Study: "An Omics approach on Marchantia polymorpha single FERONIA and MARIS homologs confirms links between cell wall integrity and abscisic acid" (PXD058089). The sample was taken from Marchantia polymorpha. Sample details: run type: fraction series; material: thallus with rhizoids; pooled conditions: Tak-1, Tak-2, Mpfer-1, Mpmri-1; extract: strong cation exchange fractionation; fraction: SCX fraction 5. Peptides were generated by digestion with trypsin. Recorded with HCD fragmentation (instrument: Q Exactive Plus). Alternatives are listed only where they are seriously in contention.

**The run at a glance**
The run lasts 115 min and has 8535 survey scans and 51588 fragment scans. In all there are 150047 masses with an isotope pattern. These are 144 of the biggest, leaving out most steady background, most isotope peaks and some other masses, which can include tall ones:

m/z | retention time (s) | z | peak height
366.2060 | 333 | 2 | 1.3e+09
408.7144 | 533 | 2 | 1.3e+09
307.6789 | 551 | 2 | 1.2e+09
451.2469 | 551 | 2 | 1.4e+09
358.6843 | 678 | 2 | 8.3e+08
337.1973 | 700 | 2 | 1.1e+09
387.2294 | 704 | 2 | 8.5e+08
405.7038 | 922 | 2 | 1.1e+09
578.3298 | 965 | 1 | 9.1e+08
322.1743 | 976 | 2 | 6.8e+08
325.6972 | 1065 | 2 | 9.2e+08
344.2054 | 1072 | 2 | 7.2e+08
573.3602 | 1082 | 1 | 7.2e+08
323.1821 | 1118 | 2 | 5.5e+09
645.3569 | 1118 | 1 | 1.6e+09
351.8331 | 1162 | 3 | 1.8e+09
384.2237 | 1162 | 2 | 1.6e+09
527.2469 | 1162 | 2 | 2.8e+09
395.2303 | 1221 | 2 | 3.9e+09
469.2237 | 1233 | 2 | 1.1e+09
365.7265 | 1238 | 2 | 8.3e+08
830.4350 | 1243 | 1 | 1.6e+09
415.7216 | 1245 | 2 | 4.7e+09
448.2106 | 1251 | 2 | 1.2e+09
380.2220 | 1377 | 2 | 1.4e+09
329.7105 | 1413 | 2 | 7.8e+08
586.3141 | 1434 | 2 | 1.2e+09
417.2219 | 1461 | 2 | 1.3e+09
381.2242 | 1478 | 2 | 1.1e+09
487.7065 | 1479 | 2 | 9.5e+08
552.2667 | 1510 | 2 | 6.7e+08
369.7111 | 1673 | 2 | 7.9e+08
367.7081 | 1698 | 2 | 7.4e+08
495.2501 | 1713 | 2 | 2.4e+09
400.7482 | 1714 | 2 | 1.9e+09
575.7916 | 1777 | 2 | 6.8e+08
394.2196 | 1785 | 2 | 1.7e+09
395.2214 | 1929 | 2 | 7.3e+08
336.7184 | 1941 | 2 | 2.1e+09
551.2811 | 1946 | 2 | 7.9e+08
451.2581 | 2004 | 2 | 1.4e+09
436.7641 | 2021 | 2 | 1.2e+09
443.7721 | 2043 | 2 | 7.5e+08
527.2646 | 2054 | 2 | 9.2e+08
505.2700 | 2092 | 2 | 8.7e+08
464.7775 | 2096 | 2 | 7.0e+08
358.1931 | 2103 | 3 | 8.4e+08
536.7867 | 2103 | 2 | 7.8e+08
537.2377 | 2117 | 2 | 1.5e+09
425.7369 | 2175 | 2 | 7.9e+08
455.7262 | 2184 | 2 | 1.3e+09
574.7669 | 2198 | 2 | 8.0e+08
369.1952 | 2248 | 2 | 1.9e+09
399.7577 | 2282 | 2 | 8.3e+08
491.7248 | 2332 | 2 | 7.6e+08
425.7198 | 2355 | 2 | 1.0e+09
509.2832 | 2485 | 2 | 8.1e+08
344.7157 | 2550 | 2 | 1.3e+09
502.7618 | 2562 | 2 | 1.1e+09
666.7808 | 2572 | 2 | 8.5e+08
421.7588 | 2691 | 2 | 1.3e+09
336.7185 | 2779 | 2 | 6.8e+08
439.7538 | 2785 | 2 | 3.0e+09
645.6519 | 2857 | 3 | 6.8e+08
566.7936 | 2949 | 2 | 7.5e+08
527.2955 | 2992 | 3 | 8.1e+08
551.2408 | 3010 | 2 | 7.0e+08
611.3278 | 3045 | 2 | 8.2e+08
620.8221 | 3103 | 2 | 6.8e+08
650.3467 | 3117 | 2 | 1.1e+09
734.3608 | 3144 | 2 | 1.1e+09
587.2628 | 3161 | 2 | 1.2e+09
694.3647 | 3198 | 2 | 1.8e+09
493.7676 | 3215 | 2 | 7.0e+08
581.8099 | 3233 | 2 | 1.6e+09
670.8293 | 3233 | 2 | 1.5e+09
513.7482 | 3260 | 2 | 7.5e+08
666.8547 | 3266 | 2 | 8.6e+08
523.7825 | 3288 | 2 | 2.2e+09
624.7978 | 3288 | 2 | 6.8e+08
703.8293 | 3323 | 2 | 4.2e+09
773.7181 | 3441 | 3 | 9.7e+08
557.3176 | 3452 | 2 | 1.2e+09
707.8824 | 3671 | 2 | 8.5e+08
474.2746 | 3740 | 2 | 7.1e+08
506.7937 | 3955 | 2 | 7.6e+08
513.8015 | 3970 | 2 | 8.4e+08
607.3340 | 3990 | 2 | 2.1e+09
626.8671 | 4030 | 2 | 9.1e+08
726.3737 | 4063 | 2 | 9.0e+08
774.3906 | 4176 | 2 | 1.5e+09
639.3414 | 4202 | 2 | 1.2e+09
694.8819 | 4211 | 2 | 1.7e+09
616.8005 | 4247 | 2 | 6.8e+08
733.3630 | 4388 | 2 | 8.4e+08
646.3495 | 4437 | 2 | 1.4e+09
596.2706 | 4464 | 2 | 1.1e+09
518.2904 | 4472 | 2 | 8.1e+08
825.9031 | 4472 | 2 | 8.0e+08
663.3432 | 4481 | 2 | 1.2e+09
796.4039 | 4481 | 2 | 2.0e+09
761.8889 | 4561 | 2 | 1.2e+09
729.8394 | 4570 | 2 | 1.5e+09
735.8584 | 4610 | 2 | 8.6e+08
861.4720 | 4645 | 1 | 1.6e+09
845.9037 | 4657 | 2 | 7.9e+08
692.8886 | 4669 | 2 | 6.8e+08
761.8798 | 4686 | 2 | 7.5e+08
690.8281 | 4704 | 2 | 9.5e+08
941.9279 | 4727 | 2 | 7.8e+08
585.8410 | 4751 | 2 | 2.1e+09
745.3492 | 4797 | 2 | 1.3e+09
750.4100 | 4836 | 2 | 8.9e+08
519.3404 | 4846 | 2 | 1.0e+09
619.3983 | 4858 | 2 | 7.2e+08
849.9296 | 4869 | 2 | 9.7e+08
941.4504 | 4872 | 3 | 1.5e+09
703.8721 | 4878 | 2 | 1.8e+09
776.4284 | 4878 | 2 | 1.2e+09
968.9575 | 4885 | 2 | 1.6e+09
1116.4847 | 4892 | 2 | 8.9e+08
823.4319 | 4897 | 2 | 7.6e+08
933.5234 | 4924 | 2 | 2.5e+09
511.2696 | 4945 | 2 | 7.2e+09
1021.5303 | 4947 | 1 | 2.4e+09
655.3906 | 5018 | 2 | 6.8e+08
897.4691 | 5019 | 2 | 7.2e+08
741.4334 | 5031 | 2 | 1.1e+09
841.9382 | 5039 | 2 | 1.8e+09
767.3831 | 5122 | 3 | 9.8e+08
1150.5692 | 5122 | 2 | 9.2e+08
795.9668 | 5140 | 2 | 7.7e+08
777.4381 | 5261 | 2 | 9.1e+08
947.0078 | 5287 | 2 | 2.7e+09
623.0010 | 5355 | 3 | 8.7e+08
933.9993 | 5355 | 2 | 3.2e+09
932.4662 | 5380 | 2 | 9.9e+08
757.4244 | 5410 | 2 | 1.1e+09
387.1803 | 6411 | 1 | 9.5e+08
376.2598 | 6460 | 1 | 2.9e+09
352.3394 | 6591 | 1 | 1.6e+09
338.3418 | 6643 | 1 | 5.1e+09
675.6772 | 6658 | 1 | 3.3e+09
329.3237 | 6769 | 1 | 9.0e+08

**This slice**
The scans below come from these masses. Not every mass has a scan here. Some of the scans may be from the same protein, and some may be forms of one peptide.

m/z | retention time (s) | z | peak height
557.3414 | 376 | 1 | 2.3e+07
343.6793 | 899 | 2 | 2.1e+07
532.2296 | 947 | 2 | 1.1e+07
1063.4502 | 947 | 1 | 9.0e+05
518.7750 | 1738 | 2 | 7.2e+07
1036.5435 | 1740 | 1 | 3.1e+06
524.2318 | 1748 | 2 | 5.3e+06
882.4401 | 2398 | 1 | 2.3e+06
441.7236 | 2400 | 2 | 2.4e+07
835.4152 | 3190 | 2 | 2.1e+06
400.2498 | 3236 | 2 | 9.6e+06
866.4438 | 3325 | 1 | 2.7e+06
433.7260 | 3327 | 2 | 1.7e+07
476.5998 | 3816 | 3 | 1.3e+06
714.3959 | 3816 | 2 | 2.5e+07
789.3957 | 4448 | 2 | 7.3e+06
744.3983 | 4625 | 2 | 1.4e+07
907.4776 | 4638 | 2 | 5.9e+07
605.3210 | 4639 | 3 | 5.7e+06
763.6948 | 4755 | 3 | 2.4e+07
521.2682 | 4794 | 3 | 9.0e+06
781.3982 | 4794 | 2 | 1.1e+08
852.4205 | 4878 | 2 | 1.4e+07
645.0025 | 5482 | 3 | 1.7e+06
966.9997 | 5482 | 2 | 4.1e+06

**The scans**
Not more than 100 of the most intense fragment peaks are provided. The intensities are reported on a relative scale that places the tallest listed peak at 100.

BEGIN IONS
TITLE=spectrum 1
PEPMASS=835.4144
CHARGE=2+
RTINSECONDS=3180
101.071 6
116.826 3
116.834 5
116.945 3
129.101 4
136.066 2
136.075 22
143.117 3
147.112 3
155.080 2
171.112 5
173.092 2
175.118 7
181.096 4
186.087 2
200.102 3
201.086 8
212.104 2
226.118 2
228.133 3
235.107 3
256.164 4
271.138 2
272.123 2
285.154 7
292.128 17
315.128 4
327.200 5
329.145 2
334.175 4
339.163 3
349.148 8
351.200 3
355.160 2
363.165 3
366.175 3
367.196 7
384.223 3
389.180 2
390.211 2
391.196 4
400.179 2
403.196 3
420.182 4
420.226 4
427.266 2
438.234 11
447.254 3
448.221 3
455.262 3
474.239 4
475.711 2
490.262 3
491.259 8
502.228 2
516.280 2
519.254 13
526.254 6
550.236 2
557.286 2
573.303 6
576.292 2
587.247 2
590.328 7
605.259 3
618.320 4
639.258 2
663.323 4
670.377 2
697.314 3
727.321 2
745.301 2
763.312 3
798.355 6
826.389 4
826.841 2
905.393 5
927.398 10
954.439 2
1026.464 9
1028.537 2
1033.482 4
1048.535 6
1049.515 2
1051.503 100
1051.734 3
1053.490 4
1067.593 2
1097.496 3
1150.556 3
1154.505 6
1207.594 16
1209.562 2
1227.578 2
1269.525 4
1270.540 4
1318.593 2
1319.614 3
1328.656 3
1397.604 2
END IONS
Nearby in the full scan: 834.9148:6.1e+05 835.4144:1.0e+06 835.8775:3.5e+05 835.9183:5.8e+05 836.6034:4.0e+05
Peak identities: y1 at 147.112; y5 at 447.254; y6 at 576.292; y7 at 663.323; y8 at 826.389; y10 at 954.439; y11 at 1051.503; y11^2 at 526.254; y12 at 1150.556; y13 at 1207.594; b2 at 171.112; b3 at 334.175; b5 at 519.254; b6 at 618.320; y1-H2O at 129.101; y11-H2O at 1033.482; b5-NH3 at 502.228; a2 at 143.117; a5 at 491.259; a6 at 590.328; int PGA at 226.118; int QGV at 285.154; int GAY at 292.128; int YQG at 349.148; int AYQ at 363.165; int PGAY at 389.180; immonium Q at 101.071; immonium Y at 136.075
Putative IDs: {"VAYQGVPGAYSESAAAK at M+1": "99%"}
Protein: Arogenate dehydratase (AXG93_4010s1270, A0A176VH86)

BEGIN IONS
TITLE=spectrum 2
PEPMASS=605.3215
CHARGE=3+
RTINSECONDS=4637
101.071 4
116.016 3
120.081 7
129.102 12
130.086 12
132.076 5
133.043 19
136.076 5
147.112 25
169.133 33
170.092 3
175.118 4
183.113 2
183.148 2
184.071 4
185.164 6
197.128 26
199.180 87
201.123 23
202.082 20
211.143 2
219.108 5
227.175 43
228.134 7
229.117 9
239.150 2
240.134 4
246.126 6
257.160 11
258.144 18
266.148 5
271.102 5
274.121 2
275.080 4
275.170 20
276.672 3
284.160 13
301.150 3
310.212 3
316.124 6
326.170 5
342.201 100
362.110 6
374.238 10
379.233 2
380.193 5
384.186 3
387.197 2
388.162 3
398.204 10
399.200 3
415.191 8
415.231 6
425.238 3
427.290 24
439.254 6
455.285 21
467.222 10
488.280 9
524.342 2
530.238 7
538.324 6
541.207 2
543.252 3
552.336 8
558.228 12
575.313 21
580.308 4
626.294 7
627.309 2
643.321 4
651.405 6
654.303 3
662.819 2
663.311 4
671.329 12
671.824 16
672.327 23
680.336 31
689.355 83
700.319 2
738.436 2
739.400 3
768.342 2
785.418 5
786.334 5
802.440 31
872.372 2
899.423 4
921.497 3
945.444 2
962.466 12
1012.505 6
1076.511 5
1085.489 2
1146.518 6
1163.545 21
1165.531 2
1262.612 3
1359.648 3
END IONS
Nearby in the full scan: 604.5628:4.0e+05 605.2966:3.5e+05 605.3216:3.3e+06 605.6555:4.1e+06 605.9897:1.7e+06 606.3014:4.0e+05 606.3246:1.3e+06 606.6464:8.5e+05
Peak identities: y1 at 147.112; y2 at 275.170; y3 at 374.238; y4 at 488.280; y5 at 575.313; y6 at 689.355; y7 at 802.440; y8 at 962.466; y9 at 1076.511; y10 at 1163.545; y11 at 1262.612; y12^2 at 680.336; b2 at 227.175; b3 at 342.201; b4 at 455.285; b5 at 552.336; b6 at 651.405; b7 at 738.436; b9 at 1012.505; y1-H2O at 129.102; y1-NH3 at 130.086; y2-H2O at 257.160; y2-NH3 at 258.144; y6-NH3 at 672.327; y7-NH3 at 785.418; y8-NH3 at 945.444; y10-NH3 at 1146.518; y12-H2O^2 at 671.329; y12-NH3^2 at 671.824; a2 at 199.180; a4 at 427.290; a5 at 524.342; int PV-CO at 169.133; int IP-CO at 183.148; int SN-H2O at 184.071; int PV at 197.128; int ID-CO at 201.123; int SN at 202.082; int IP at 211.143; int IN at 228.134; int ID at 229.117; int C[+57.0215]I-CO at 246.126; int PVS-H2O at 266.148; int C[+57.0215]I at 274.121; int NC[+57.0215] at 275.080; int PVS at 284.160; int VSN at 301.150; int IPV at 310.212; int NSN at 316.124; int DIP at 326.170; int SNC[+57.0215] at 362.110; int NC[+57.0215]I at 388.162; int PVSN at 398.204; int NSNV at 415.191; int DIPV at 425.238; int IDIP at 439.254; int PVSNC[+57.0215] at 558.228; immonium Q at 101.071; immonium C(cam) at 133.043
Putative IDs: {"LIDIPVSNC[+57.0215]INSNVQK": "99%"}
Protein: Glucose-1-phosphate adenylyltransferase (AXG93_4368s1940, A0A176VY49)

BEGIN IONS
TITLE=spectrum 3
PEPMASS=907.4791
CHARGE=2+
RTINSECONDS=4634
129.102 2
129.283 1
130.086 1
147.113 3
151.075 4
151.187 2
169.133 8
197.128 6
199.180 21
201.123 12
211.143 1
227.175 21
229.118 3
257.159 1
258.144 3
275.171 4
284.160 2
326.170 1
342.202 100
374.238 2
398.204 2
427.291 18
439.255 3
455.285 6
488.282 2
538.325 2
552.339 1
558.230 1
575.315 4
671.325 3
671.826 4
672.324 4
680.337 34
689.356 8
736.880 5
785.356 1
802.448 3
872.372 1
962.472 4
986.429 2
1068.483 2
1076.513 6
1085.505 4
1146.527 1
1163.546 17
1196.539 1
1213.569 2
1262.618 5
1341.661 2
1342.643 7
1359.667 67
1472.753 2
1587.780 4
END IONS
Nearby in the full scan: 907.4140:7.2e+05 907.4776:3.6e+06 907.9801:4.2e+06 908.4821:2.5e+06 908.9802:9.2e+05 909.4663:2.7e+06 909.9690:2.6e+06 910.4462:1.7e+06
The same neutral mass as scan 2, in a different charge state and at about the same time. The peaks in common include scan 2's y5, y6, y7, y8, y9, y10, y11 and y12^2.
Peak identities: y1 at 147.113; y2 at 275.171; y3 at 374.238; y4 at 488.282; y5 at 575.315; y6 at 689.356; y7 at 802.448; y8 at 962.472; y9 at 1076.513; y10 at 1163.546; y11 at 1262.618; y12 at 1359.667; y12^2 at 680.337; y13 at 1472.753; y13^2 at 736.880; y14 at 1587.780; b2 at 227.175; b3 at 342.202; b4 at 455.285; b5 at 552.339; y1-H2O at 129.102; y1-NH3 at 130.086; y2-H2O at 257.159; y2-NH3 at 258.144; y6-NH3 at 672.324; y10-NH3 at 1146.527; y12-H2O at 1341.661; y12-NH3 at 1342.643; y12-H2O^2 at 671.325; y12-NH3^2 at 671.826; a2 at 199.180; a4 at 427.291; int PV-CO at 169.133; int PV at 197.128; int ID-CO at 201.123; int IP at 211.143; int ID at 229.118; int PVS at 284.160; int DIP at 326.170; int PVSN at 398.204; int IDIP at 439.255; int PVSNC[+57.0215] at 558.230
Putative IDs: {"LIDIPVSNC[+57.0215]INSNVQK": "99%"}
Protein: Glucose-1-phosphate adenylyltransferase (AXG93_4368s1940, A0A176VY49)

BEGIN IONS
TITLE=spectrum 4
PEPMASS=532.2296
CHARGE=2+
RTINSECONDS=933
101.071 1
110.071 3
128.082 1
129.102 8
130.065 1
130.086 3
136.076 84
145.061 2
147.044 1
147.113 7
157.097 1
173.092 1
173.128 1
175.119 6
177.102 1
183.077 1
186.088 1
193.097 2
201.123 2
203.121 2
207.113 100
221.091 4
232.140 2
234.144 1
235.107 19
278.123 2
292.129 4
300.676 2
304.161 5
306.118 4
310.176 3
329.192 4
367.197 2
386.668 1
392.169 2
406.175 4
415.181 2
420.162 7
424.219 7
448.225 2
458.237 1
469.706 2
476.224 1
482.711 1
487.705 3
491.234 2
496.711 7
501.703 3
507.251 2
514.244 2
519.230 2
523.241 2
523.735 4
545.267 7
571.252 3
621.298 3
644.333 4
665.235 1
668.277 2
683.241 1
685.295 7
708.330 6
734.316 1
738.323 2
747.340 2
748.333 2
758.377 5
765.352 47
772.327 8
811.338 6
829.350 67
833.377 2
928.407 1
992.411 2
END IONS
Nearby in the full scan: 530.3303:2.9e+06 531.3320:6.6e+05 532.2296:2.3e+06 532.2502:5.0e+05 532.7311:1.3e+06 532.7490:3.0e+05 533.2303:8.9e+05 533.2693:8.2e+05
Peak identities: y1 at 147.113; y2 at 310.176; y3 at 367.197; y4 at 424.219; y5 at 571.252; y6 at 685.295; y7 at 772.327; y7^2 at 386.668; y8 at 829.350; y8^2 at 415.181; y9 at 992.411; y9^2 at 496.711; b2 at 235.107; b3 at 292.129; y1-H2O at 129.102; y1-NH3 at 130.086; y6-CH4SO at 621.298; y6-NH3 at 668.277; y7-CH4SO at 708.330; y8-CH4SO at 765.352; y8-H2O at 811.338; y8-H2O^2 at 406.175; y9-H2O^2 at 487.705; a2 at 207.113; int GS at 145.061; int YG-CO at 193.097; int YG at 221.091; immonium Y at 136.076
Putative IDs: {"AYGSNM[+15.9949]GGYK": "99%"}
Protein: Glucose-1-phosphate adenylyltransferase (AXG93_4368s1940, A0A176VY49)

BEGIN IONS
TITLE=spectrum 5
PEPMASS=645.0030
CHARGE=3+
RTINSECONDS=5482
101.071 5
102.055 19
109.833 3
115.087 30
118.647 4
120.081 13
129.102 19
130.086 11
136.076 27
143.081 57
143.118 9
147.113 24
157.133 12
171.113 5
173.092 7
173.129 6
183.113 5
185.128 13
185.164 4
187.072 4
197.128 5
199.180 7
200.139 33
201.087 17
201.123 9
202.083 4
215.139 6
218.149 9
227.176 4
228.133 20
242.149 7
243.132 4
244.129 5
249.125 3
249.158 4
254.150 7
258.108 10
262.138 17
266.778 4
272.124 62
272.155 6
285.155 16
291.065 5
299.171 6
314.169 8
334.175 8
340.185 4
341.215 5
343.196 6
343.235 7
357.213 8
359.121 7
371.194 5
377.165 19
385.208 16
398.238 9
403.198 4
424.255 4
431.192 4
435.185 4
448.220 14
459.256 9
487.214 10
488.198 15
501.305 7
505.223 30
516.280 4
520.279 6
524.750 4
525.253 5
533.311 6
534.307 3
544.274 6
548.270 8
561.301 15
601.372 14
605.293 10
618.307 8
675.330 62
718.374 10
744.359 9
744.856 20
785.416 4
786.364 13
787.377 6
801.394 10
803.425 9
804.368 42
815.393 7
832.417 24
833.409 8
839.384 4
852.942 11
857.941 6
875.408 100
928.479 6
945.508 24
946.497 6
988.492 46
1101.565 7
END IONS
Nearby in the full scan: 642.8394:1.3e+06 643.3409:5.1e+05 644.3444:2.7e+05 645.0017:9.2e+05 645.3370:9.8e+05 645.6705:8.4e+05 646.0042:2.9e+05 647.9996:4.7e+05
Peak identities: y1 at 147.113; y2 at 262.138; y3 at 377.165; y4 at 505.223; y5 at 618.307; y6 at 675.330; y7 at 804.368; y8 at 875.408; y9 at 988.492; y10 at 1101.565; b2 at 143.081; b3 at 272.124; b4 at 385.208; b5 at 548.270; b6 at 605.293; b7 at 718.374; b8 at 832.417; b9 at 945.508; y1-H2O at 129.102; y1-NH3 at 130.086; y4-H2O at 487.214; y4-NH3 at 488.198; y7-H2O at 786.364; b8-NH3 at 815.393; b9-NH3 at 928.479; a2 at 115.087; a3 at 244.129; a4 at 357.213; a5 at 520.279; int GL-CO at 143.118; int LA-CO at 157.133; int GL at 171.113; int AE-CO at 173.092; int LA at 185.128; int EG at 187.072; int IL-CO at 199.180; int LN-CO at 200.139; int AE at 201.087; int EI-CO at 215.139; int IL at 227.176; int LN at 228.133; int IQ at 242.149; int EI at 243.132; int AEG at 258.108; int GLN at 285.155; int GIQ at 299.171; int AEI at 314.169; int IYG at 334.175; int LNI at 341.215; int QDD at 359.121; int LAEG at 371.194; int GLNI at 398.238; int YGLN at 448.220; immonium Q at 101.071; immonium E at 102.055; immonium Y at 136.076
Putative IDs: {"AAEIYGLNILAEGIQDDK": "99%"}
Protein: Arogenate dehydratase (AXG93_4010s1270, A0A176VH86)

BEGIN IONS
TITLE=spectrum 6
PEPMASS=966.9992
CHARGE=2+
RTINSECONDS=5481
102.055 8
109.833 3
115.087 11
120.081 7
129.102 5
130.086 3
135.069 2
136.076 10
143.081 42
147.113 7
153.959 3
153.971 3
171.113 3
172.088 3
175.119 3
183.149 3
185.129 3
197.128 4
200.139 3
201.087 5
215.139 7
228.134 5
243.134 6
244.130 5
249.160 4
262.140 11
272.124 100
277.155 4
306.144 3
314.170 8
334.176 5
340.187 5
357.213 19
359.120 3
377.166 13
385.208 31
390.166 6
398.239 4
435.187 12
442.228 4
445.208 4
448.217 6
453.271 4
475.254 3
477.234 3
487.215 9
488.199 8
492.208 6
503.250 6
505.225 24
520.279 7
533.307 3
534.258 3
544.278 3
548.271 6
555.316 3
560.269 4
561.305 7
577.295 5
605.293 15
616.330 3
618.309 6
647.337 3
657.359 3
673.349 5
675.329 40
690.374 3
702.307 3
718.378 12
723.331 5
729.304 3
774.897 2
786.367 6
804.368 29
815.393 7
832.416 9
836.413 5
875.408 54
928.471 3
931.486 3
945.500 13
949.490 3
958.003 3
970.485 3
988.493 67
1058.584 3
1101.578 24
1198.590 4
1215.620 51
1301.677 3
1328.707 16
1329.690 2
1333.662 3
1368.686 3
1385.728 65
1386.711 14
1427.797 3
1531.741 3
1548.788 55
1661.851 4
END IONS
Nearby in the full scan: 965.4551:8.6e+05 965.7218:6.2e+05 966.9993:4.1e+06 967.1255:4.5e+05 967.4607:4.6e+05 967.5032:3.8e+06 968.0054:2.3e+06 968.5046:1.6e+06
The same neutral mass as scan 5, at another charge and at about the same time. The peaks in common include scan 5's y3, y4, y5, y6, y7, y8, y9 and y10.
Peak identities: y1 at 147.113; y2 at 262.140; y3 at 377.166; y4 at 505.225; y5 at 618.309; y6 at 675.329; y7 at 804.368; y8 at 875.408; y9 at 988.493; y10 at 1101.578; y11 at 1215.620; y12 at 1328.707; y13 at 1385.728; y14 at 1548.788; y14^2 at 774.897; y17^2 at 931.486; b2 at 143.081; b3 at 272.124; b4 at 385.208; b5 at 548.271; b6 at 605.293; b7 at 718.378; b8 at 832.416; b9 at 945.500; b10 at 1058.584; y1-H2O at 129.102; y1-NH3 at 130.086; y4-H2O at 487.215; y4-NH3 at 488.199; y7-H2O at 786.367; y9-H2O at 970.485; y11-NH3 at 1198.590; b8-NH3 at 815.393; b9-NH3 at 928.471; a2 at 115.087; a3 at 244.130; a4 at 357.213; a5 at 520.279; a6 at 577.295; int GL at 171.113; int LA at 185.129; int LN-CO at 200.139; int AE at 201.087; int EI-CO at 215.139; int LN at 228.134; int EI at 243.134; int IY-CO at 249.160; int IY at 277.155; int AEI at 314.170; int IYG at 334.176; int QDD at 359.120; int GLNI at 398.239; int YGLN at 448.217; int AEIY at 477.234; immonium E at 102.055; immonium Y at 136.076
Putative IDs: {"AAEIYGLNILAEGIQDDK": "99%"}
Protein: Arogenate dehydratase (AXG93_4010s1270, A0A176VH86)

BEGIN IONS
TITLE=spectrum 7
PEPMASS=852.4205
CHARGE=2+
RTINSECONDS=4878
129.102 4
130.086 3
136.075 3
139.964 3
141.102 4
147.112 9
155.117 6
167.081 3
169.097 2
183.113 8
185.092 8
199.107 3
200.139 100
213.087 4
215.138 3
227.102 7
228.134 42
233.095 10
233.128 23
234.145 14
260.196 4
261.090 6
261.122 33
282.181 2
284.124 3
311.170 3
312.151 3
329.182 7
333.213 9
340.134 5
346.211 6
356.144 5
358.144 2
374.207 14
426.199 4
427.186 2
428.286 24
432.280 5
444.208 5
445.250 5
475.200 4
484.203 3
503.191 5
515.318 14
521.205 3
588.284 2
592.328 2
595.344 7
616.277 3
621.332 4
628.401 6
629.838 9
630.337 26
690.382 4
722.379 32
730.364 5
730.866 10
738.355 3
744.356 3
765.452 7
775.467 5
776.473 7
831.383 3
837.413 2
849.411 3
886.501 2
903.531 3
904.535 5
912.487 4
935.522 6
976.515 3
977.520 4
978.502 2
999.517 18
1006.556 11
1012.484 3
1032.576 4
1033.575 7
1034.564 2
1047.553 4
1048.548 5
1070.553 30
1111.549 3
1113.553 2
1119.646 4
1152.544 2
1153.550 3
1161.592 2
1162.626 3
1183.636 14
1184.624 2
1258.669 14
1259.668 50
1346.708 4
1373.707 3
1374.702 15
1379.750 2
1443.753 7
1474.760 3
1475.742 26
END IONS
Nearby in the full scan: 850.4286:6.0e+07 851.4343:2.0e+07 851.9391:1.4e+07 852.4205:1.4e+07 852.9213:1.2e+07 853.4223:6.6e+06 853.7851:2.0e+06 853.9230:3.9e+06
Peak identities: y1 at 147.112; y2 at 234.145; y3 at 333.213; y4 at 432.280; y5 at 595.344; y7 at 765.452; y8 at 912.487; y9 at 999.517; y10 at 1070.553; y11 at 1183.636; y11^2 at 592.328; y12 at 1346.708; y13 at 1443.753; y13^2 at 722.379; b2 at 261.090; b3 at 358.144; b4 at 521.205; y1-H2O at 129.102; y1-NH3 at 130.086; y9-CH4SO at 935.522; y10-CH4SO at 1006.556; y11-CH4SO at 1119.646; y13-CH4SO at 1379.750; y13-CH4SO^2 at 690.382; b3-H2O at 340.134; b4-H2O at 503.191; b5-H2O at 616.277; a2 at 233.095; int PYI at 374.207; immonium Y at 136.075
Putative IDs: {"EMPYIASM[+15.9949]GIYVVSK": "99%"}
Protein: Glucose-1-phosphate adenylyltransferase (AXG93_4368s1940, A0A176VY49)
Further peaks fit a co-eluting peptide: NITDPEEQFLSPAIK/2 at m/z 851.44, with b2 at 228.134; y2 at 260.196; b3 at 329.182; y4 at 428.286; b4 at 444.208; y5 at 515.318; y6 at 628.401; y7 at 775.467; y8 at 903.531; y9 at 1032.576; y11 at 1258.669

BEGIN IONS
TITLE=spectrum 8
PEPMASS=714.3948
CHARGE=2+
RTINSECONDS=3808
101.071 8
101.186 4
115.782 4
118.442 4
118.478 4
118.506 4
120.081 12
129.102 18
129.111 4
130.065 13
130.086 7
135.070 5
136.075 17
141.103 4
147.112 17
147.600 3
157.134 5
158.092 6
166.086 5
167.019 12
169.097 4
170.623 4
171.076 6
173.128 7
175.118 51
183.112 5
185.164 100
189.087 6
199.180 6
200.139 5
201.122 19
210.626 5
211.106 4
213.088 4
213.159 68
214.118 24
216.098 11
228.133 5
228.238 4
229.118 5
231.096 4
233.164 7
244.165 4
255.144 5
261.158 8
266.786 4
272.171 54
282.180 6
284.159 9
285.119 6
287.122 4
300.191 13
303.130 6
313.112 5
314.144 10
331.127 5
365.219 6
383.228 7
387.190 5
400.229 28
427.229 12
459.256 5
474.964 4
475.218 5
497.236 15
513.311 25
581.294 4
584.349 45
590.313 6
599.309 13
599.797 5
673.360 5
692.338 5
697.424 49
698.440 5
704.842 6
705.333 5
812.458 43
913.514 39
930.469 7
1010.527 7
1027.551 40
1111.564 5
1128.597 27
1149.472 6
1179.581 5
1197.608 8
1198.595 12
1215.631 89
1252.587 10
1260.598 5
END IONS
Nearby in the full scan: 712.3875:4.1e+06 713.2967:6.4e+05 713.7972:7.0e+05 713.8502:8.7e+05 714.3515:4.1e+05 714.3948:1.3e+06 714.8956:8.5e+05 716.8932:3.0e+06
Peak identities: y1 at 175.118; y2 at 272.171; y3 at 400.229; y4 at 513.311; y5 at 584.349; y7 at 812.458; y8 at 913.514; y9 at 1027.551; y10 at 1128.597; y11 at 1215.631; b2 at 213.159; b3 at 300.191; y1-NH3 at 158.092; y2-NH3 at 255.144; y9-NH3 at 1010.527; y10-NH3 at 1111.564; y11-NH3 at 1198.595; b3-H2O at 282.180; b4-H2O at 383.228; a2 at 185.164; int ST-H2O at 171.076; int LS-CO at 173.128; int LS-H2O at 183.112; int ST at 189.087; int LS at 201.122; int TN at 216.098; int DL at 229.118; int STN-H2O at 285.119; int STN at 303.130; immonium Q at 101.071
Putative IDs: {"VLSTNTDLALQPR": "99%"}
Protein: Arogenate dehydratase (AXG93_4010s1270, A0A176VH86)

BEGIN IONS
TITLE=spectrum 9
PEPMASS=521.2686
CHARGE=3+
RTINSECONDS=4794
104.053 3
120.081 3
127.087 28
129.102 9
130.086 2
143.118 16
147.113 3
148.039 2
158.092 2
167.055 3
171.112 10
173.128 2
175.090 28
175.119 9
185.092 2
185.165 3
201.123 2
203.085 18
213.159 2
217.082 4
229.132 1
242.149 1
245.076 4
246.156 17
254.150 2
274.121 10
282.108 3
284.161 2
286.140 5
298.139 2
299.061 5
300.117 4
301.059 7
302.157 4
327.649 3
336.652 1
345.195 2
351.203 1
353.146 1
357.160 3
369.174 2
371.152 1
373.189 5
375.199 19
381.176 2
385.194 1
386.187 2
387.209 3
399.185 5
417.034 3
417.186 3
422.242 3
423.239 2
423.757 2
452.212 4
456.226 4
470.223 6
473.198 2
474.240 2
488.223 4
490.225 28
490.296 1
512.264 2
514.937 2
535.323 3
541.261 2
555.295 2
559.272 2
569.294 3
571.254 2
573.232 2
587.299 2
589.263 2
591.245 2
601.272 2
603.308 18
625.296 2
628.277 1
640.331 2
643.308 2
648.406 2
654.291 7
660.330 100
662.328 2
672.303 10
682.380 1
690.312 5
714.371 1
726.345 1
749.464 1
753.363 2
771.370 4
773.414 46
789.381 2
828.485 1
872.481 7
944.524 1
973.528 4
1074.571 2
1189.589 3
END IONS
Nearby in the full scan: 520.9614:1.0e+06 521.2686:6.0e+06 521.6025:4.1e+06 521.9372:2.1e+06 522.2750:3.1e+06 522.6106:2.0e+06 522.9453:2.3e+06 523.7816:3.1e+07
Peak identities: y1 at 175.119; y2 at 246.156; y3 at 375.199; y4 at 490.225; y5 at 603.308; y5^2 at 302.157; y6 at 660.330; y7 at 773.414; y7^2 at 387.209; y8 at 872.481; y9 at 973.528; y10 at 1074.571; b2 at 203.085; b3 at 274.121; b4 at 373.189; b6 at 589.263; b7 at 690.312; b8 at 789.381; y1-NH3 at 158.092; y2-NH3 at 229.132; y4-NH3 at 473.198; y6-NH3 at 643.308; b6-H2O at 571.254; b7-H2O at 672.303; b8-H2O at 771.370; a2 at 175.090; a4 at 345.195; int AV-CO at 143.118; int AV at 171.112; int TV-CO at 173.128; int VL-CO at 185.165; int TV at 201.123; int VL at 213.159; int DT at 217.082; int DE at 245.076; int AVD at 286.140; immonium M at 104.053
Putative IDs: {"AMAVDTTVLGLDEAR": "99%"}
Protein: Glucose-1-phosphate adenylyltransferase (AXG93_4368s1940, A0A176VY49)

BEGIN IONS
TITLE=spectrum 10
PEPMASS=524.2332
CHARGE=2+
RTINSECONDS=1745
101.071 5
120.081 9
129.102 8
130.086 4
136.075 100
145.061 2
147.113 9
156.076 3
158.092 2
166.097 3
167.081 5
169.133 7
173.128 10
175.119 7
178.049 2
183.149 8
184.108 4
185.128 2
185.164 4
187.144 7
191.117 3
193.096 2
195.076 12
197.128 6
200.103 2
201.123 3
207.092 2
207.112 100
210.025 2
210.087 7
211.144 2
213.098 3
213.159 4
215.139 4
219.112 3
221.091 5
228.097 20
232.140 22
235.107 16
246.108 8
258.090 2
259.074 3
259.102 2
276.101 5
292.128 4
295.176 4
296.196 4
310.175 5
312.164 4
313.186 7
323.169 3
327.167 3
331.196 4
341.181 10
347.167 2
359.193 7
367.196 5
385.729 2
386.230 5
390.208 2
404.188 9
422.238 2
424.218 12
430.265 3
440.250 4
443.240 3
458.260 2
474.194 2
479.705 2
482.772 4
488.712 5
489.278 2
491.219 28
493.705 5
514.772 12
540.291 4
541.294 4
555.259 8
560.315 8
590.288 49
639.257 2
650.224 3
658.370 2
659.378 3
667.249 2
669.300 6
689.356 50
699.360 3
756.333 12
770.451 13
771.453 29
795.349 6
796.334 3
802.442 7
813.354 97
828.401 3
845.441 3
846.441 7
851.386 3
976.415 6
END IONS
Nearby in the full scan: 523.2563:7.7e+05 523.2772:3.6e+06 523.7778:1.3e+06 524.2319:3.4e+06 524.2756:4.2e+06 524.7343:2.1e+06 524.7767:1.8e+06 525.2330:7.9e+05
Against scan 4, the neutral mass is about 15.99 Da lighter. Shared peaks include scan 4's b2, b3, y1, y2, y3 and y4. Moved by the same mass: that scan's y5 to 555.259, y6 to 669.300, y7 to 756.333, y8 to 813.354, y9 to 976.415.
Peak identities: y1 at 147.113; y2 at 310.175; y3 at 367.196; y4 at 424.218; y5 at 555.259; y6 at 669.300; y7 at 756.333; y8 at 813.354; y9 at 976.415; y9^2 at 488.712; b2 at 235.107; b3 at 292.128; y1-H2O at 129.102; y1-NH3 at 130.086; y8-H2O at 795.349; y8-NH3 at 796.334; y9-H2O^2 at 479.705; a2 at 207.112; int GS at 145.061; int YG-CO at 193.096; int YG at 221.091; int GSN at 259.102; immonium Y at 136.075
Putative IDs: {"AYGSNMGGYK": "99%"}
Protein: Glucose-1-phosphate adenylyltransferase (AXG93_4368s1940, A0A176VY49)

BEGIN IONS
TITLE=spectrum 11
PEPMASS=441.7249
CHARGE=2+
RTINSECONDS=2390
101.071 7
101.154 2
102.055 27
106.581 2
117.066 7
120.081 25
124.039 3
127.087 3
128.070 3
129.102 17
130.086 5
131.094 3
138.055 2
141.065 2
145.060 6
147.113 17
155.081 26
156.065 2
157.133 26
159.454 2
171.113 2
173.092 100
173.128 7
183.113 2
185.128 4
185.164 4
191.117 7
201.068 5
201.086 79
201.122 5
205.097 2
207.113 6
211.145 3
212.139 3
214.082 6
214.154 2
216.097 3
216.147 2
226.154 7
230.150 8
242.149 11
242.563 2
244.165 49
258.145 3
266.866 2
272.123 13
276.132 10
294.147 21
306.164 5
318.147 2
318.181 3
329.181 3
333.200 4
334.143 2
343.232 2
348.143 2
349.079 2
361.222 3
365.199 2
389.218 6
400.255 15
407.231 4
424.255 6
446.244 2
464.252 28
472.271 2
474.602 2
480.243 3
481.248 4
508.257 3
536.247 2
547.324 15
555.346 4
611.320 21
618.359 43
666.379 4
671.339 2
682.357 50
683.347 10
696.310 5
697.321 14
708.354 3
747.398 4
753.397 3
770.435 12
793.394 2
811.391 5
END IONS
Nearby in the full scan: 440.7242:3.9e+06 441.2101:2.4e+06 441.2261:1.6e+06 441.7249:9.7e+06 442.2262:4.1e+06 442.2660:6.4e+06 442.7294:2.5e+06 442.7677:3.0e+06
Peak identities: y1 at 147.113; y2 at 294.147; y3 at 407.231; y4 at 464.252; y5 at 611.320; y5^2 at 306.164; y6 at 682.357; b2 at 201.086; b3 at 272.123; y1-H2O at 129.102; y1-NH3 at 130.086; y2-CH4SO at 230.150; y3-CH4SO at 343.232; y3-H2O at 389.218; y4-CH4SO at 400.255; y4-H2O at 446.244; y5-CH4SO at 547.324; y6-CH4SO at 618.359; y7-CH4SO at 747.398; y7-H2O at 793.394; a2 at 173.092; int GL at 171.113; int FG at 205.097; int AFG at 276.132; int GLM[+15.9949] at 318.147; int FGL at 318.181; immonium E at 102.055; immonium F at 120.081
Putative IDs: {"AEAFGLM[+15.9949]K": "99%"}
Protein: Glucose-1-phosphate adenylyltransferase (AXG93_4368s1940, A0A176VY49)

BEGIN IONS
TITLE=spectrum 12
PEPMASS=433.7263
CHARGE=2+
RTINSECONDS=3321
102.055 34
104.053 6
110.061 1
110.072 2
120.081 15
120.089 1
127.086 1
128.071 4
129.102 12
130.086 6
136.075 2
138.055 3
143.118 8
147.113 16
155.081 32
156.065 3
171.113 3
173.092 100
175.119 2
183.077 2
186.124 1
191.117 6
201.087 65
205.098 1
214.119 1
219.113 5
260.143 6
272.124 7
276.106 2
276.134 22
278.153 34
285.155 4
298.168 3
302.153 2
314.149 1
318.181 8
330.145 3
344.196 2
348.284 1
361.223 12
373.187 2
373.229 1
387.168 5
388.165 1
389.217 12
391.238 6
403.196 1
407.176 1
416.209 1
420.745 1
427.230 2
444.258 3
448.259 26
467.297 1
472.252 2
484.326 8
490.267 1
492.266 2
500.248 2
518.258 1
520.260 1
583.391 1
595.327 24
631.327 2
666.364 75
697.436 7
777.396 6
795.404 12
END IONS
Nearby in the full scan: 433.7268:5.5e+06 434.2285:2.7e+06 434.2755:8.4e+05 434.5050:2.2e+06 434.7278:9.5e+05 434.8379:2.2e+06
Compared with scan 11, this peptide measures about 16.00 Da lighter. The peaks in common include that scan's b2, b3 and y1. Shifted by that mass, divided by the ion's charge: scan 11's y2 to 278.153, y3 to 391.238, y4 to 448.259, y5 to 595.327, y5^2 to 298.168.
Peak identities: y1 at 147.113; y2 at 278.153; y3 at 391.238; y4 at 448.259; y5 at 595.327; y5^2 at 298.168; y6 at 666.364; y7 at 795.404; b2 at 201.087; b3 at 272.124; y1-H2O at 129.102; y1-NH3 at 130.086; y2-H2O at 260.143; y3-H2O at 373.229; y7-H2O at 777.396; b2-H2O at 183.077; a2 at 173.092; int GL-CO at 143.118; int GL at 171.113; int AF-CO at 191.117; int FG at 205.098; int AF at 219.113; int AFG at 276.134; int GLM at 302.153; int FGL at 318.181; int AFGL at 389.217; immonium E at 102.055; immonium M at 104.053; immonium F at 120.081
Putative IDs: {"AEAFGLMK": "99%"}
Protein: Glucose-1-phosphate adenylyltransferase (AXG93_4368s1940, A0A176VY49)

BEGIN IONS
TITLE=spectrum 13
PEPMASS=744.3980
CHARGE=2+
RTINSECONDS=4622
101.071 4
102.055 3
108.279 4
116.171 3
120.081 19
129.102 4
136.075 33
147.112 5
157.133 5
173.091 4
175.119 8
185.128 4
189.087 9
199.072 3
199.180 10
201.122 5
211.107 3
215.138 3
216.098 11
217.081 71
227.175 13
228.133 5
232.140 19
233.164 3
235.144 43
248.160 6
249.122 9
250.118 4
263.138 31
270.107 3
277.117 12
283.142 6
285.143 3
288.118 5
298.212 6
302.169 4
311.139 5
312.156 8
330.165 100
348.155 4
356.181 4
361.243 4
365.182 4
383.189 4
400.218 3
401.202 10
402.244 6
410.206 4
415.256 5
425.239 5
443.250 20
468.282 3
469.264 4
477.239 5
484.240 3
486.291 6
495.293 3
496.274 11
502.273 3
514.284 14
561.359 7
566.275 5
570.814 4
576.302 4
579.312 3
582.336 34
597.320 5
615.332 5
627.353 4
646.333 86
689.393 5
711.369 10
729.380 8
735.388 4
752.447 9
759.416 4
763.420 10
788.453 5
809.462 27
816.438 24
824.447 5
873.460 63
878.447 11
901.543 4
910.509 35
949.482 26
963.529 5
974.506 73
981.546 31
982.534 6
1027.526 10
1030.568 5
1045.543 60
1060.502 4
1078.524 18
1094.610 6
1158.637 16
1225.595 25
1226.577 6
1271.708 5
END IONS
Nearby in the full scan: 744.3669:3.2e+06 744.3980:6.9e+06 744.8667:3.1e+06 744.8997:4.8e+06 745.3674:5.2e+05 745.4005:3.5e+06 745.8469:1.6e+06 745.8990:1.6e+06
Peak identities: y1 at 175.119; y2 at 232.140; y4 at 402.244; y6 at 646.333; y7 at 759.416; y8 at 816.438; y9 at 873.460; y10 at 974.506; y11 at 1045.543; y12 at 1158.637; y13 at 1271.708; b2 at 217.081; b3 at 330.165; b4 at 443.250; b5 at 514.284; b6 at 615.332; b8 at 729.380; y6-CH4SO at 582.336; y9-CH4SO at 809.462; y10-CH4SO at 910.509; y11-CH4SO at 981.546; y11-H2O at 1027.526; y12-H2O^2 at 570.814; y13-H2O^2 at 627.353; b2-H2O at 199.072; b3-H2O at 312.156; b4-H2O at 425.239; b5-H2O at 496.274; b6-H2O at 597.320; b8-H2O at 711.369; b9-H2O at 824.447; a2 at 189.087; a3 at 302.169; a4 at 415.256; a5 at 486.291; p-H2O^2 at 735.388; int LA-CO at 157.133; int AT at 173.091; int LA at 185.128; int LL-CO at 199.180; int TGG at 216.098; int LL at 227.175; int GGI at 228.133; int LLA at 298.212; immonium E at 102.055
Putative IDs: {"SELLATGGIPM[+15.9949]GIGR": "99%"}
Protein: Glucose-1-phosphate adenylyltransferase (AXG93_4368s1940, A0A176VY49)
Further peaks fit a co-eluting peptide: VYFEADSDSLLTK/2 at m/z 744.37, with y1 at 147.112; y2 at 248.160; b2 at 263.138; y3 at 361.243; b3 at 410.206; y5 at 561.359; y7 at 763.420; y8 at 878.447; y9 at 949.482; y10 at 1078.524; y11 at 1225.595

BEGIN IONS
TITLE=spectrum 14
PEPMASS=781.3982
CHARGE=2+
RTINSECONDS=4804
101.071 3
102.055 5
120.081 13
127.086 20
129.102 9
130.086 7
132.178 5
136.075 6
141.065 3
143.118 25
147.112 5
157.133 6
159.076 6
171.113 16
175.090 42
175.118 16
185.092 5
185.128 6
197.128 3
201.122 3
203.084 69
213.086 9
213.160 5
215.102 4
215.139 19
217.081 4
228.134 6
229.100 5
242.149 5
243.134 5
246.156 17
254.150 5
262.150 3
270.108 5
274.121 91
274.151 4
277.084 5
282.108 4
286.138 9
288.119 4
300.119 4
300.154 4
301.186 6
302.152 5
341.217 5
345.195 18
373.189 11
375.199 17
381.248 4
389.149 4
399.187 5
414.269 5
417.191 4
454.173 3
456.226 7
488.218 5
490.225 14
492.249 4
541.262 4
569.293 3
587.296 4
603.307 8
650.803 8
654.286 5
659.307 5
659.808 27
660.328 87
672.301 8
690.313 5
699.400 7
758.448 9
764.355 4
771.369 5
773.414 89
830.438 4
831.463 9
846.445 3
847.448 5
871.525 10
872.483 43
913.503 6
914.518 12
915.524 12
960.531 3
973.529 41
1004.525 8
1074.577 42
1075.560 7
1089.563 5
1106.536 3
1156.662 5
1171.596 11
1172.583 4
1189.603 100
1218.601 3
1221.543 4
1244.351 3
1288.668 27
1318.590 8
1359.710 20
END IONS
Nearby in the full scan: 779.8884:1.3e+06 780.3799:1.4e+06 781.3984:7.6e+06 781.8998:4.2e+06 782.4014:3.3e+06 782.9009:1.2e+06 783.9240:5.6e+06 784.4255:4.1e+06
Same neutral mass as scan 9, at another charge and at about the same time. The peaks in common include scan 9's y3, y4, y5, y6, y7, y8, y9 and y10.
Peak identities: y1 at 175.118; y2 at 246.156; y3 at 375.199; y4 at 490.225; y5 at 603.307; y6 at 660.328; y7 at 773.414; y8 at 872.483; y9 at 973.529; y10 at 1074.577; y11 at 1189.603; y12 at 1288.668; y13 at 1359.710; b2 at 203.084; b3 at 274.121; b4 at 373.189; b5 at 488.218; b7 at 690.313; y11-H2O at 1171.596; y11-NH3 at 1172.583; b7-H2O at 672.301; b8-H2O at 771.369; a2 at 175.090; a4 at 345.195; int AV-CO at 143.118; int AV at 171.113; int TV at 201.122; int VL at 213.160; int VD at 215.102; int DT at 217.081; int AVD at 286.138; int MAV at 302.152; immonium E at 102.055
Putative IDs: {"AMAVDTTVLGLDEAR": "99%"}
Protein: Glucose-1-phosphate adenylyltransferase (AXG93_4368s1940, A0A176VY49)

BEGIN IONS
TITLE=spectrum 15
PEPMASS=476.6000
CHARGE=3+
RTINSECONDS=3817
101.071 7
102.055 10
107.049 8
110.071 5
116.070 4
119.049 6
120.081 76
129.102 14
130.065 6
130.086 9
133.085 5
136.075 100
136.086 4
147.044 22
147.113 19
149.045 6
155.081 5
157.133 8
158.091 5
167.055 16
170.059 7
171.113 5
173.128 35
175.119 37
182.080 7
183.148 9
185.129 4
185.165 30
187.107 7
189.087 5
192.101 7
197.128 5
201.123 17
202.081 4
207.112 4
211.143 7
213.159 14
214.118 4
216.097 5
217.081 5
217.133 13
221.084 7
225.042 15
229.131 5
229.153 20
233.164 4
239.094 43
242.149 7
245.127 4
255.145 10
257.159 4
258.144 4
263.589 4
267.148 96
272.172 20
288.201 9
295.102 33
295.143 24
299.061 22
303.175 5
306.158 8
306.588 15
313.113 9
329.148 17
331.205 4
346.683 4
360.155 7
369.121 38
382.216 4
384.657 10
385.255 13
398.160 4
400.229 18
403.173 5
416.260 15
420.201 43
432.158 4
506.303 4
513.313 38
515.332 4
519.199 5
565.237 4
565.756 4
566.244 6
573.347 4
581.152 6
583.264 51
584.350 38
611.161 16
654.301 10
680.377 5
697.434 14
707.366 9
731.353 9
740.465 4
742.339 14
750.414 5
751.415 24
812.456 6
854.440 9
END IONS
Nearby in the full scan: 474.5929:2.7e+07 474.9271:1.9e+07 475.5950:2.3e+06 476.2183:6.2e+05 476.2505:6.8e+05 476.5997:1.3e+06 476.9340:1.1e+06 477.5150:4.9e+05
Same neutral mass as scan 8, at another charge and at about the same time. The peaks in common include scan 8's b2, y1, y2, y3, y4, y5 and y7.
Peak identities: y1 at 175.119; y2 at 272.172; y3 at 400.229; y4 at 513.313; y4^2 at 257.159; y5 at 584.350; y6 at 697.434; y7 at 812.456; b2 at 213.159; b7 at 731.353; y1-NH3 at 158.091; y2-NH3 at 255.145; y3-H2O at 382.216; a2 at 185.165; immonium Q at 101.071
Putative IDs: {"VLSTNTDLALQPR": "99%"}
Protein: Arogenate dehydratase (AXG93_4010s1270, A0A176VH86)

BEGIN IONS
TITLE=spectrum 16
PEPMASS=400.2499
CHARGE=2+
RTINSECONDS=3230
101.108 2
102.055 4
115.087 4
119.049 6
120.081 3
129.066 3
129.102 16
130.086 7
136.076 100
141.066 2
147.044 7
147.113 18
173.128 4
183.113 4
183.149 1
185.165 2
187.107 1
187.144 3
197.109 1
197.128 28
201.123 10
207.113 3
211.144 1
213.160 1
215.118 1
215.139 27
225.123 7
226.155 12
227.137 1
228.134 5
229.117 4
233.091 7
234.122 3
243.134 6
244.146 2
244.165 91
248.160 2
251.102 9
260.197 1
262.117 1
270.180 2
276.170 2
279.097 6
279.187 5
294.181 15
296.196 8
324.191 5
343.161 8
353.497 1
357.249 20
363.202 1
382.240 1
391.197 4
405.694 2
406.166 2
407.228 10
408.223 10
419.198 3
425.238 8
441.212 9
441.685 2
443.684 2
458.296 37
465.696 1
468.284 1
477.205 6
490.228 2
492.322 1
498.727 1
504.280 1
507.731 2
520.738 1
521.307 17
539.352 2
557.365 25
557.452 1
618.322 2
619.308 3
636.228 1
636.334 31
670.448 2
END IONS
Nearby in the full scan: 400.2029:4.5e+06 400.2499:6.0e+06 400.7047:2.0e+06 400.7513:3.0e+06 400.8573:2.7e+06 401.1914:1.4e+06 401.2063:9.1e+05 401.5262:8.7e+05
Peak identities: y1 at 147.113; y2 at 244.165; y3 at 357.249; y4 at 458.296; y5 at 557.365; y5^2 at 279.187; y6 at 670.448; b2 at 243.134; y1-H2O at 129.102; y1-NH3 at 130.086; y2-H2O at 226.155; y2-NH3 at 227.137; y5-H2O at 539.352; y5-H2O^2 at 270.180; b2-H2O at 225.123; b3-H2O at 324.191; b4-H2O at 425.238; a1 at 102.055; a2 at 215.139; immonium K at 101.108
Putative IDs: {"ELVTLPK": "99%"}
Protein: Arogenate dehydratase (AXG93_4010s1270, A0A176VH86)

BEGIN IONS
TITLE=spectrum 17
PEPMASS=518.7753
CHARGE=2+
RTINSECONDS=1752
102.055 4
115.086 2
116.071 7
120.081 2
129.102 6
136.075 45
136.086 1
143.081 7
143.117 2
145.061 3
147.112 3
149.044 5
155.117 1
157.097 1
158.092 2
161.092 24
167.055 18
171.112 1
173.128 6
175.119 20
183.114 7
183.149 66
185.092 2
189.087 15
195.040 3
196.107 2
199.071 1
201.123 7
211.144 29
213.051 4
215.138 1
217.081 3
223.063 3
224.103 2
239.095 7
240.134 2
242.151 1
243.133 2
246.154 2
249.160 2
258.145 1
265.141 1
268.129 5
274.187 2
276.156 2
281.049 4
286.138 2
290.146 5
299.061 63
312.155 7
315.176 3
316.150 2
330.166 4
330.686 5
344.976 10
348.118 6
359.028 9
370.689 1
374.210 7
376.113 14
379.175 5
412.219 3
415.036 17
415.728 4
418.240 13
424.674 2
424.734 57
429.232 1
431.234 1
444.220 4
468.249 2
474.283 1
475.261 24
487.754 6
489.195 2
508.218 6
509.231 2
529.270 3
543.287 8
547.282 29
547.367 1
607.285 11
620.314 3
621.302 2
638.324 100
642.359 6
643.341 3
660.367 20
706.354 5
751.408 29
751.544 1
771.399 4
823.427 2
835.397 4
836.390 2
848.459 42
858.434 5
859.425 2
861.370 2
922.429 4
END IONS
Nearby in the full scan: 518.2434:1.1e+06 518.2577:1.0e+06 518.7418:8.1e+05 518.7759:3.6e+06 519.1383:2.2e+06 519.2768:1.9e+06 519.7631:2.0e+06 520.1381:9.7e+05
Peak identities: y1 at 175.119; y2 at 246.154; y3 at 374.210; y4 at 475.261; y5 at 638.324; y6 at 751.408; y7 at 848.459; y7^2 at 424.734; y8^2 at 468.249; b2 at 189.087; b3 at 286.138; y1-NH3 at 158.092; y5-H2O at 620.314; y5-NH3 at 621.302; y7-H2O^2 at 415.728; b3-H2O at 268.129; a2 at 161.092; a3 at 258.145; int SP-CO at 157.097; int PI-CO at 183.149; int SP at 185.092; int PI at 211.144; immonium Y at 136.075
Putative IDs: {"TSPIYTQAR": "99%"}
Protein: Glucose-1-phosphate adenylyltransferase (AXG93_4368s1940, A0A176VY49)
Further peaks fit a co-eluting peptide: LSEVVEGM[+15.9949]R/2 at m/z 518.26, with b2 at 201.123; b3 at 330.166; y3 at 379.175; b4 at 429.232; y4 at 508.218; y5 at 607.285; y6 at 706.354; y7 at 835.397; y8 at 922.429

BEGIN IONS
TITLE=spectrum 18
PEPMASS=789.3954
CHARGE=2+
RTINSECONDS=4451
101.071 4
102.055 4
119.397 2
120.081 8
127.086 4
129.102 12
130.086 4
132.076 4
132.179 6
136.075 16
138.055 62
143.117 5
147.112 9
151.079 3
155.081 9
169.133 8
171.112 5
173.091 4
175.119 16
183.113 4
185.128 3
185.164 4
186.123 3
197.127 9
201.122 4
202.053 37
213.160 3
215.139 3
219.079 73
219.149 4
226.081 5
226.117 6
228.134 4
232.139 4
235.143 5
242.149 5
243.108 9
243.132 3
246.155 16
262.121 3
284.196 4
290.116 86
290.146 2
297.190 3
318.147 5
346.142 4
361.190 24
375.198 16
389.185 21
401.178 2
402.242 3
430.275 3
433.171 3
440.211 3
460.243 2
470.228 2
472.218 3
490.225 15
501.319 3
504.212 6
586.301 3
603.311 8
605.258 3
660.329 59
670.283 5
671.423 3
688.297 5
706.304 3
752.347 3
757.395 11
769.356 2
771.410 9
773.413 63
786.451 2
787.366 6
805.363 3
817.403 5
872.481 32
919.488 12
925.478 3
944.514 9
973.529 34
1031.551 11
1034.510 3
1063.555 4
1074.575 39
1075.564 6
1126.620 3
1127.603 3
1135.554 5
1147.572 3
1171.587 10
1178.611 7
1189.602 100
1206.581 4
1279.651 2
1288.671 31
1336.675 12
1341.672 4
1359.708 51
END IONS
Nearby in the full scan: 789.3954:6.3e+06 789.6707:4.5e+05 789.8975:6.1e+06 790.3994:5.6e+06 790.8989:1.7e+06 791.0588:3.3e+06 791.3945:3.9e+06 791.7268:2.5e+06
Compared with scan 9, this peptide measures about 15.99 Da heavier. The peaks in common include that scan's y3, y4, y5, y6, y7, y8, y9 and y10. Shifted by that mass: scan 9's b2 to 219.079, b3 to 290.116, b4 to 389.185, b6 to 605.258, b7 to 706.304.
Peak identities: y1 at 175.119; y2 at 246.155; y3 at 375.198; y4 at 490.225; y5 at 603.311; y6 at 660.329; y7 at 773.413; y8 at 872.481; y9 at 973.529; y10 at 1074.575; y11 at 1189.602; y12 at 1288.671; y13 at 1359.708; b2 at 219.079; b3 at 290.116; b4 at 389.185; b5 at 504.212; b6 at 605.258; b7 at 706.304; y4-H2O at 472.218; y11-H2O at 1171.587; y11-H2O^2 at 586.301; b2-CH4SO at 155.081; b3-CH4SO at 226.117; b5-CH4SO at 440.211; b7-H2O at 688.297; b8-H2O at 787.366; a3 at 262.121; a4 at 361.190; p-CH4SO^2 at 757.395; int AV-CO at 143.117; int AV at 171.112; int TV-H2O at 183.113; int VL-CO at 185.164; int TV at 201.122; int VL at 213.160; int LGL at 284.196; int M[+15.9949]AV at 318.147; int M[+15.9949]AVD at 433.171; immonium E at 102.055
Putative IDs: {"AM[+15.9949]AVDTTVLGLDEAR": "99%"}
Protein: Glucose-1-phosphate adenylyltransferase (AXG93_4368s1940, A0A176VY49)

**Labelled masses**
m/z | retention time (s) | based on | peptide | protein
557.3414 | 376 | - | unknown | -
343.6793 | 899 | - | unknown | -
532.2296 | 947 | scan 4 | AYGSNM[+15.9949]GGYK | Glucose-1-phosphate adenylyltransferase (A0A176VY49)
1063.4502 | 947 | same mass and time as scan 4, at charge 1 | AYGSNM[+15.9949]GGYK | Glucose-1-phosphate adenylyltransferase (A0A176VY49)
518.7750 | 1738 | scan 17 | TSPIYTQAR | Glucose-1-phosphate adenylyltransferase (A0A176VY49)
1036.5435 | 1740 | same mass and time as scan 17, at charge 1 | TSPIYTQAR | Glucose-1-phosphate adenylyltransferase (A0A176VY49)
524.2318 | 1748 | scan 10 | AYGSNMGGYK | Glucose-1-phosphate adenylyltransferase (A0A176VY49)
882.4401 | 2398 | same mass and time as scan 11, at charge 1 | AEAFGLM[+15.9949]K | Glucose-1-phosphate adenylyltransferase (A0A176VY49)
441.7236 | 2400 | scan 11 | AEAFGLM[+15.9949]K | Glucose-1-phosphate adenylyltransferase (A0A176VY49)
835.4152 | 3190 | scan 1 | VAYQGVPGAYSESAAAK at M+1 | Arogenate dehydratase (A0A176VH86)
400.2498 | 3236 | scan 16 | ELVTLPK | Arogenate dehydratase (A0A176VH86)
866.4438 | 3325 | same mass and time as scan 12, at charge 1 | AEAFGLMK | Glucose-1-phosphate adenylyltransferase (A0A176VY49)
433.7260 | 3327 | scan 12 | AEAFGLMK | Glucose-1-phosphate adenylyltransferase (A0A176VY49)
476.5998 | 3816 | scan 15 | VLSTNTDLALQPR | Arogenate dehydratase (A0A176VH86)
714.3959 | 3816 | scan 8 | VLSTNTDLALQPR | Arogenate dehydratase (A0A176VH86)
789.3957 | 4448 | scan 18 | AM[+15.9949]AVDTTVLGLDEAR | Glucose-1-phosphate adenylyltransferase (A0A176VY49)
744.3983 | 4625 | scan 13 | SELLATGGIPM[+15.9949]GIGR | Glucose-1-phosphate adenylyltransferase (A0A176VY49)
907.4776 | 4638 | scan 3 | LIDIPVSNC[+57.0215]INSNVQK | Glucose-1-phosphate adenylyltransferase (A0A176VY49)
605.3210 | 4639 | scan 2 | LIDIPVSNC[+57.0215]INSNVQK | Glucose-1-phosphate adenylyltransferase (A0A176VY49)
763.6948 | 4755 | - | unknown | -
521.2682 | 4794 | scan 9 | AMAVDTTVLGLDEAR | Glucose-1-phosphate adenylyltransferase (A0A176VY49)
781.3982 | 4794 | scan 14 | AMAVDTTVLGLDEAR | Glucose-1-phosphate adenylyltransferase (A0A176VY49)
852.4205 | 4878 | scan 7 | EMPYIASM[+15.9949]GIYVVSK | Glucose-1-phosphate adenylyltransferase (A0A176VY49)
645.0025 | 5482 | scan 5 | AAEIYGLNILAEGIQDDK | Arogenate dehydratase (A0A176VH86)
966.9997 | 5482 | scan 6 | AAEIYGLNILAEGIQDDK | Arogenate dehydratase (A0A176VH86)

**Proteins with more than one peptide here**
- Scans 1, 5, 6, 8, 15 and 16: 4 peptides of Arogenate dehydratase (AXG93_4010s1270, A0A176VH86). These scans cover residues 114-133, 140-156 and 286-303 of its 468 residues.
- Scans 2, 3, 4, 7, 9, 10, 11, 12, 13, 14, 17 and 18: 7 peptides of Glucose-1-phosphate adenylyltransferase (AXG93_4368s1940, A0A176VY49). These scans cover residues 271-286, 305-314, 395-402, 423-437, 440-454, 525-533 and 596-610 of its 668 residues.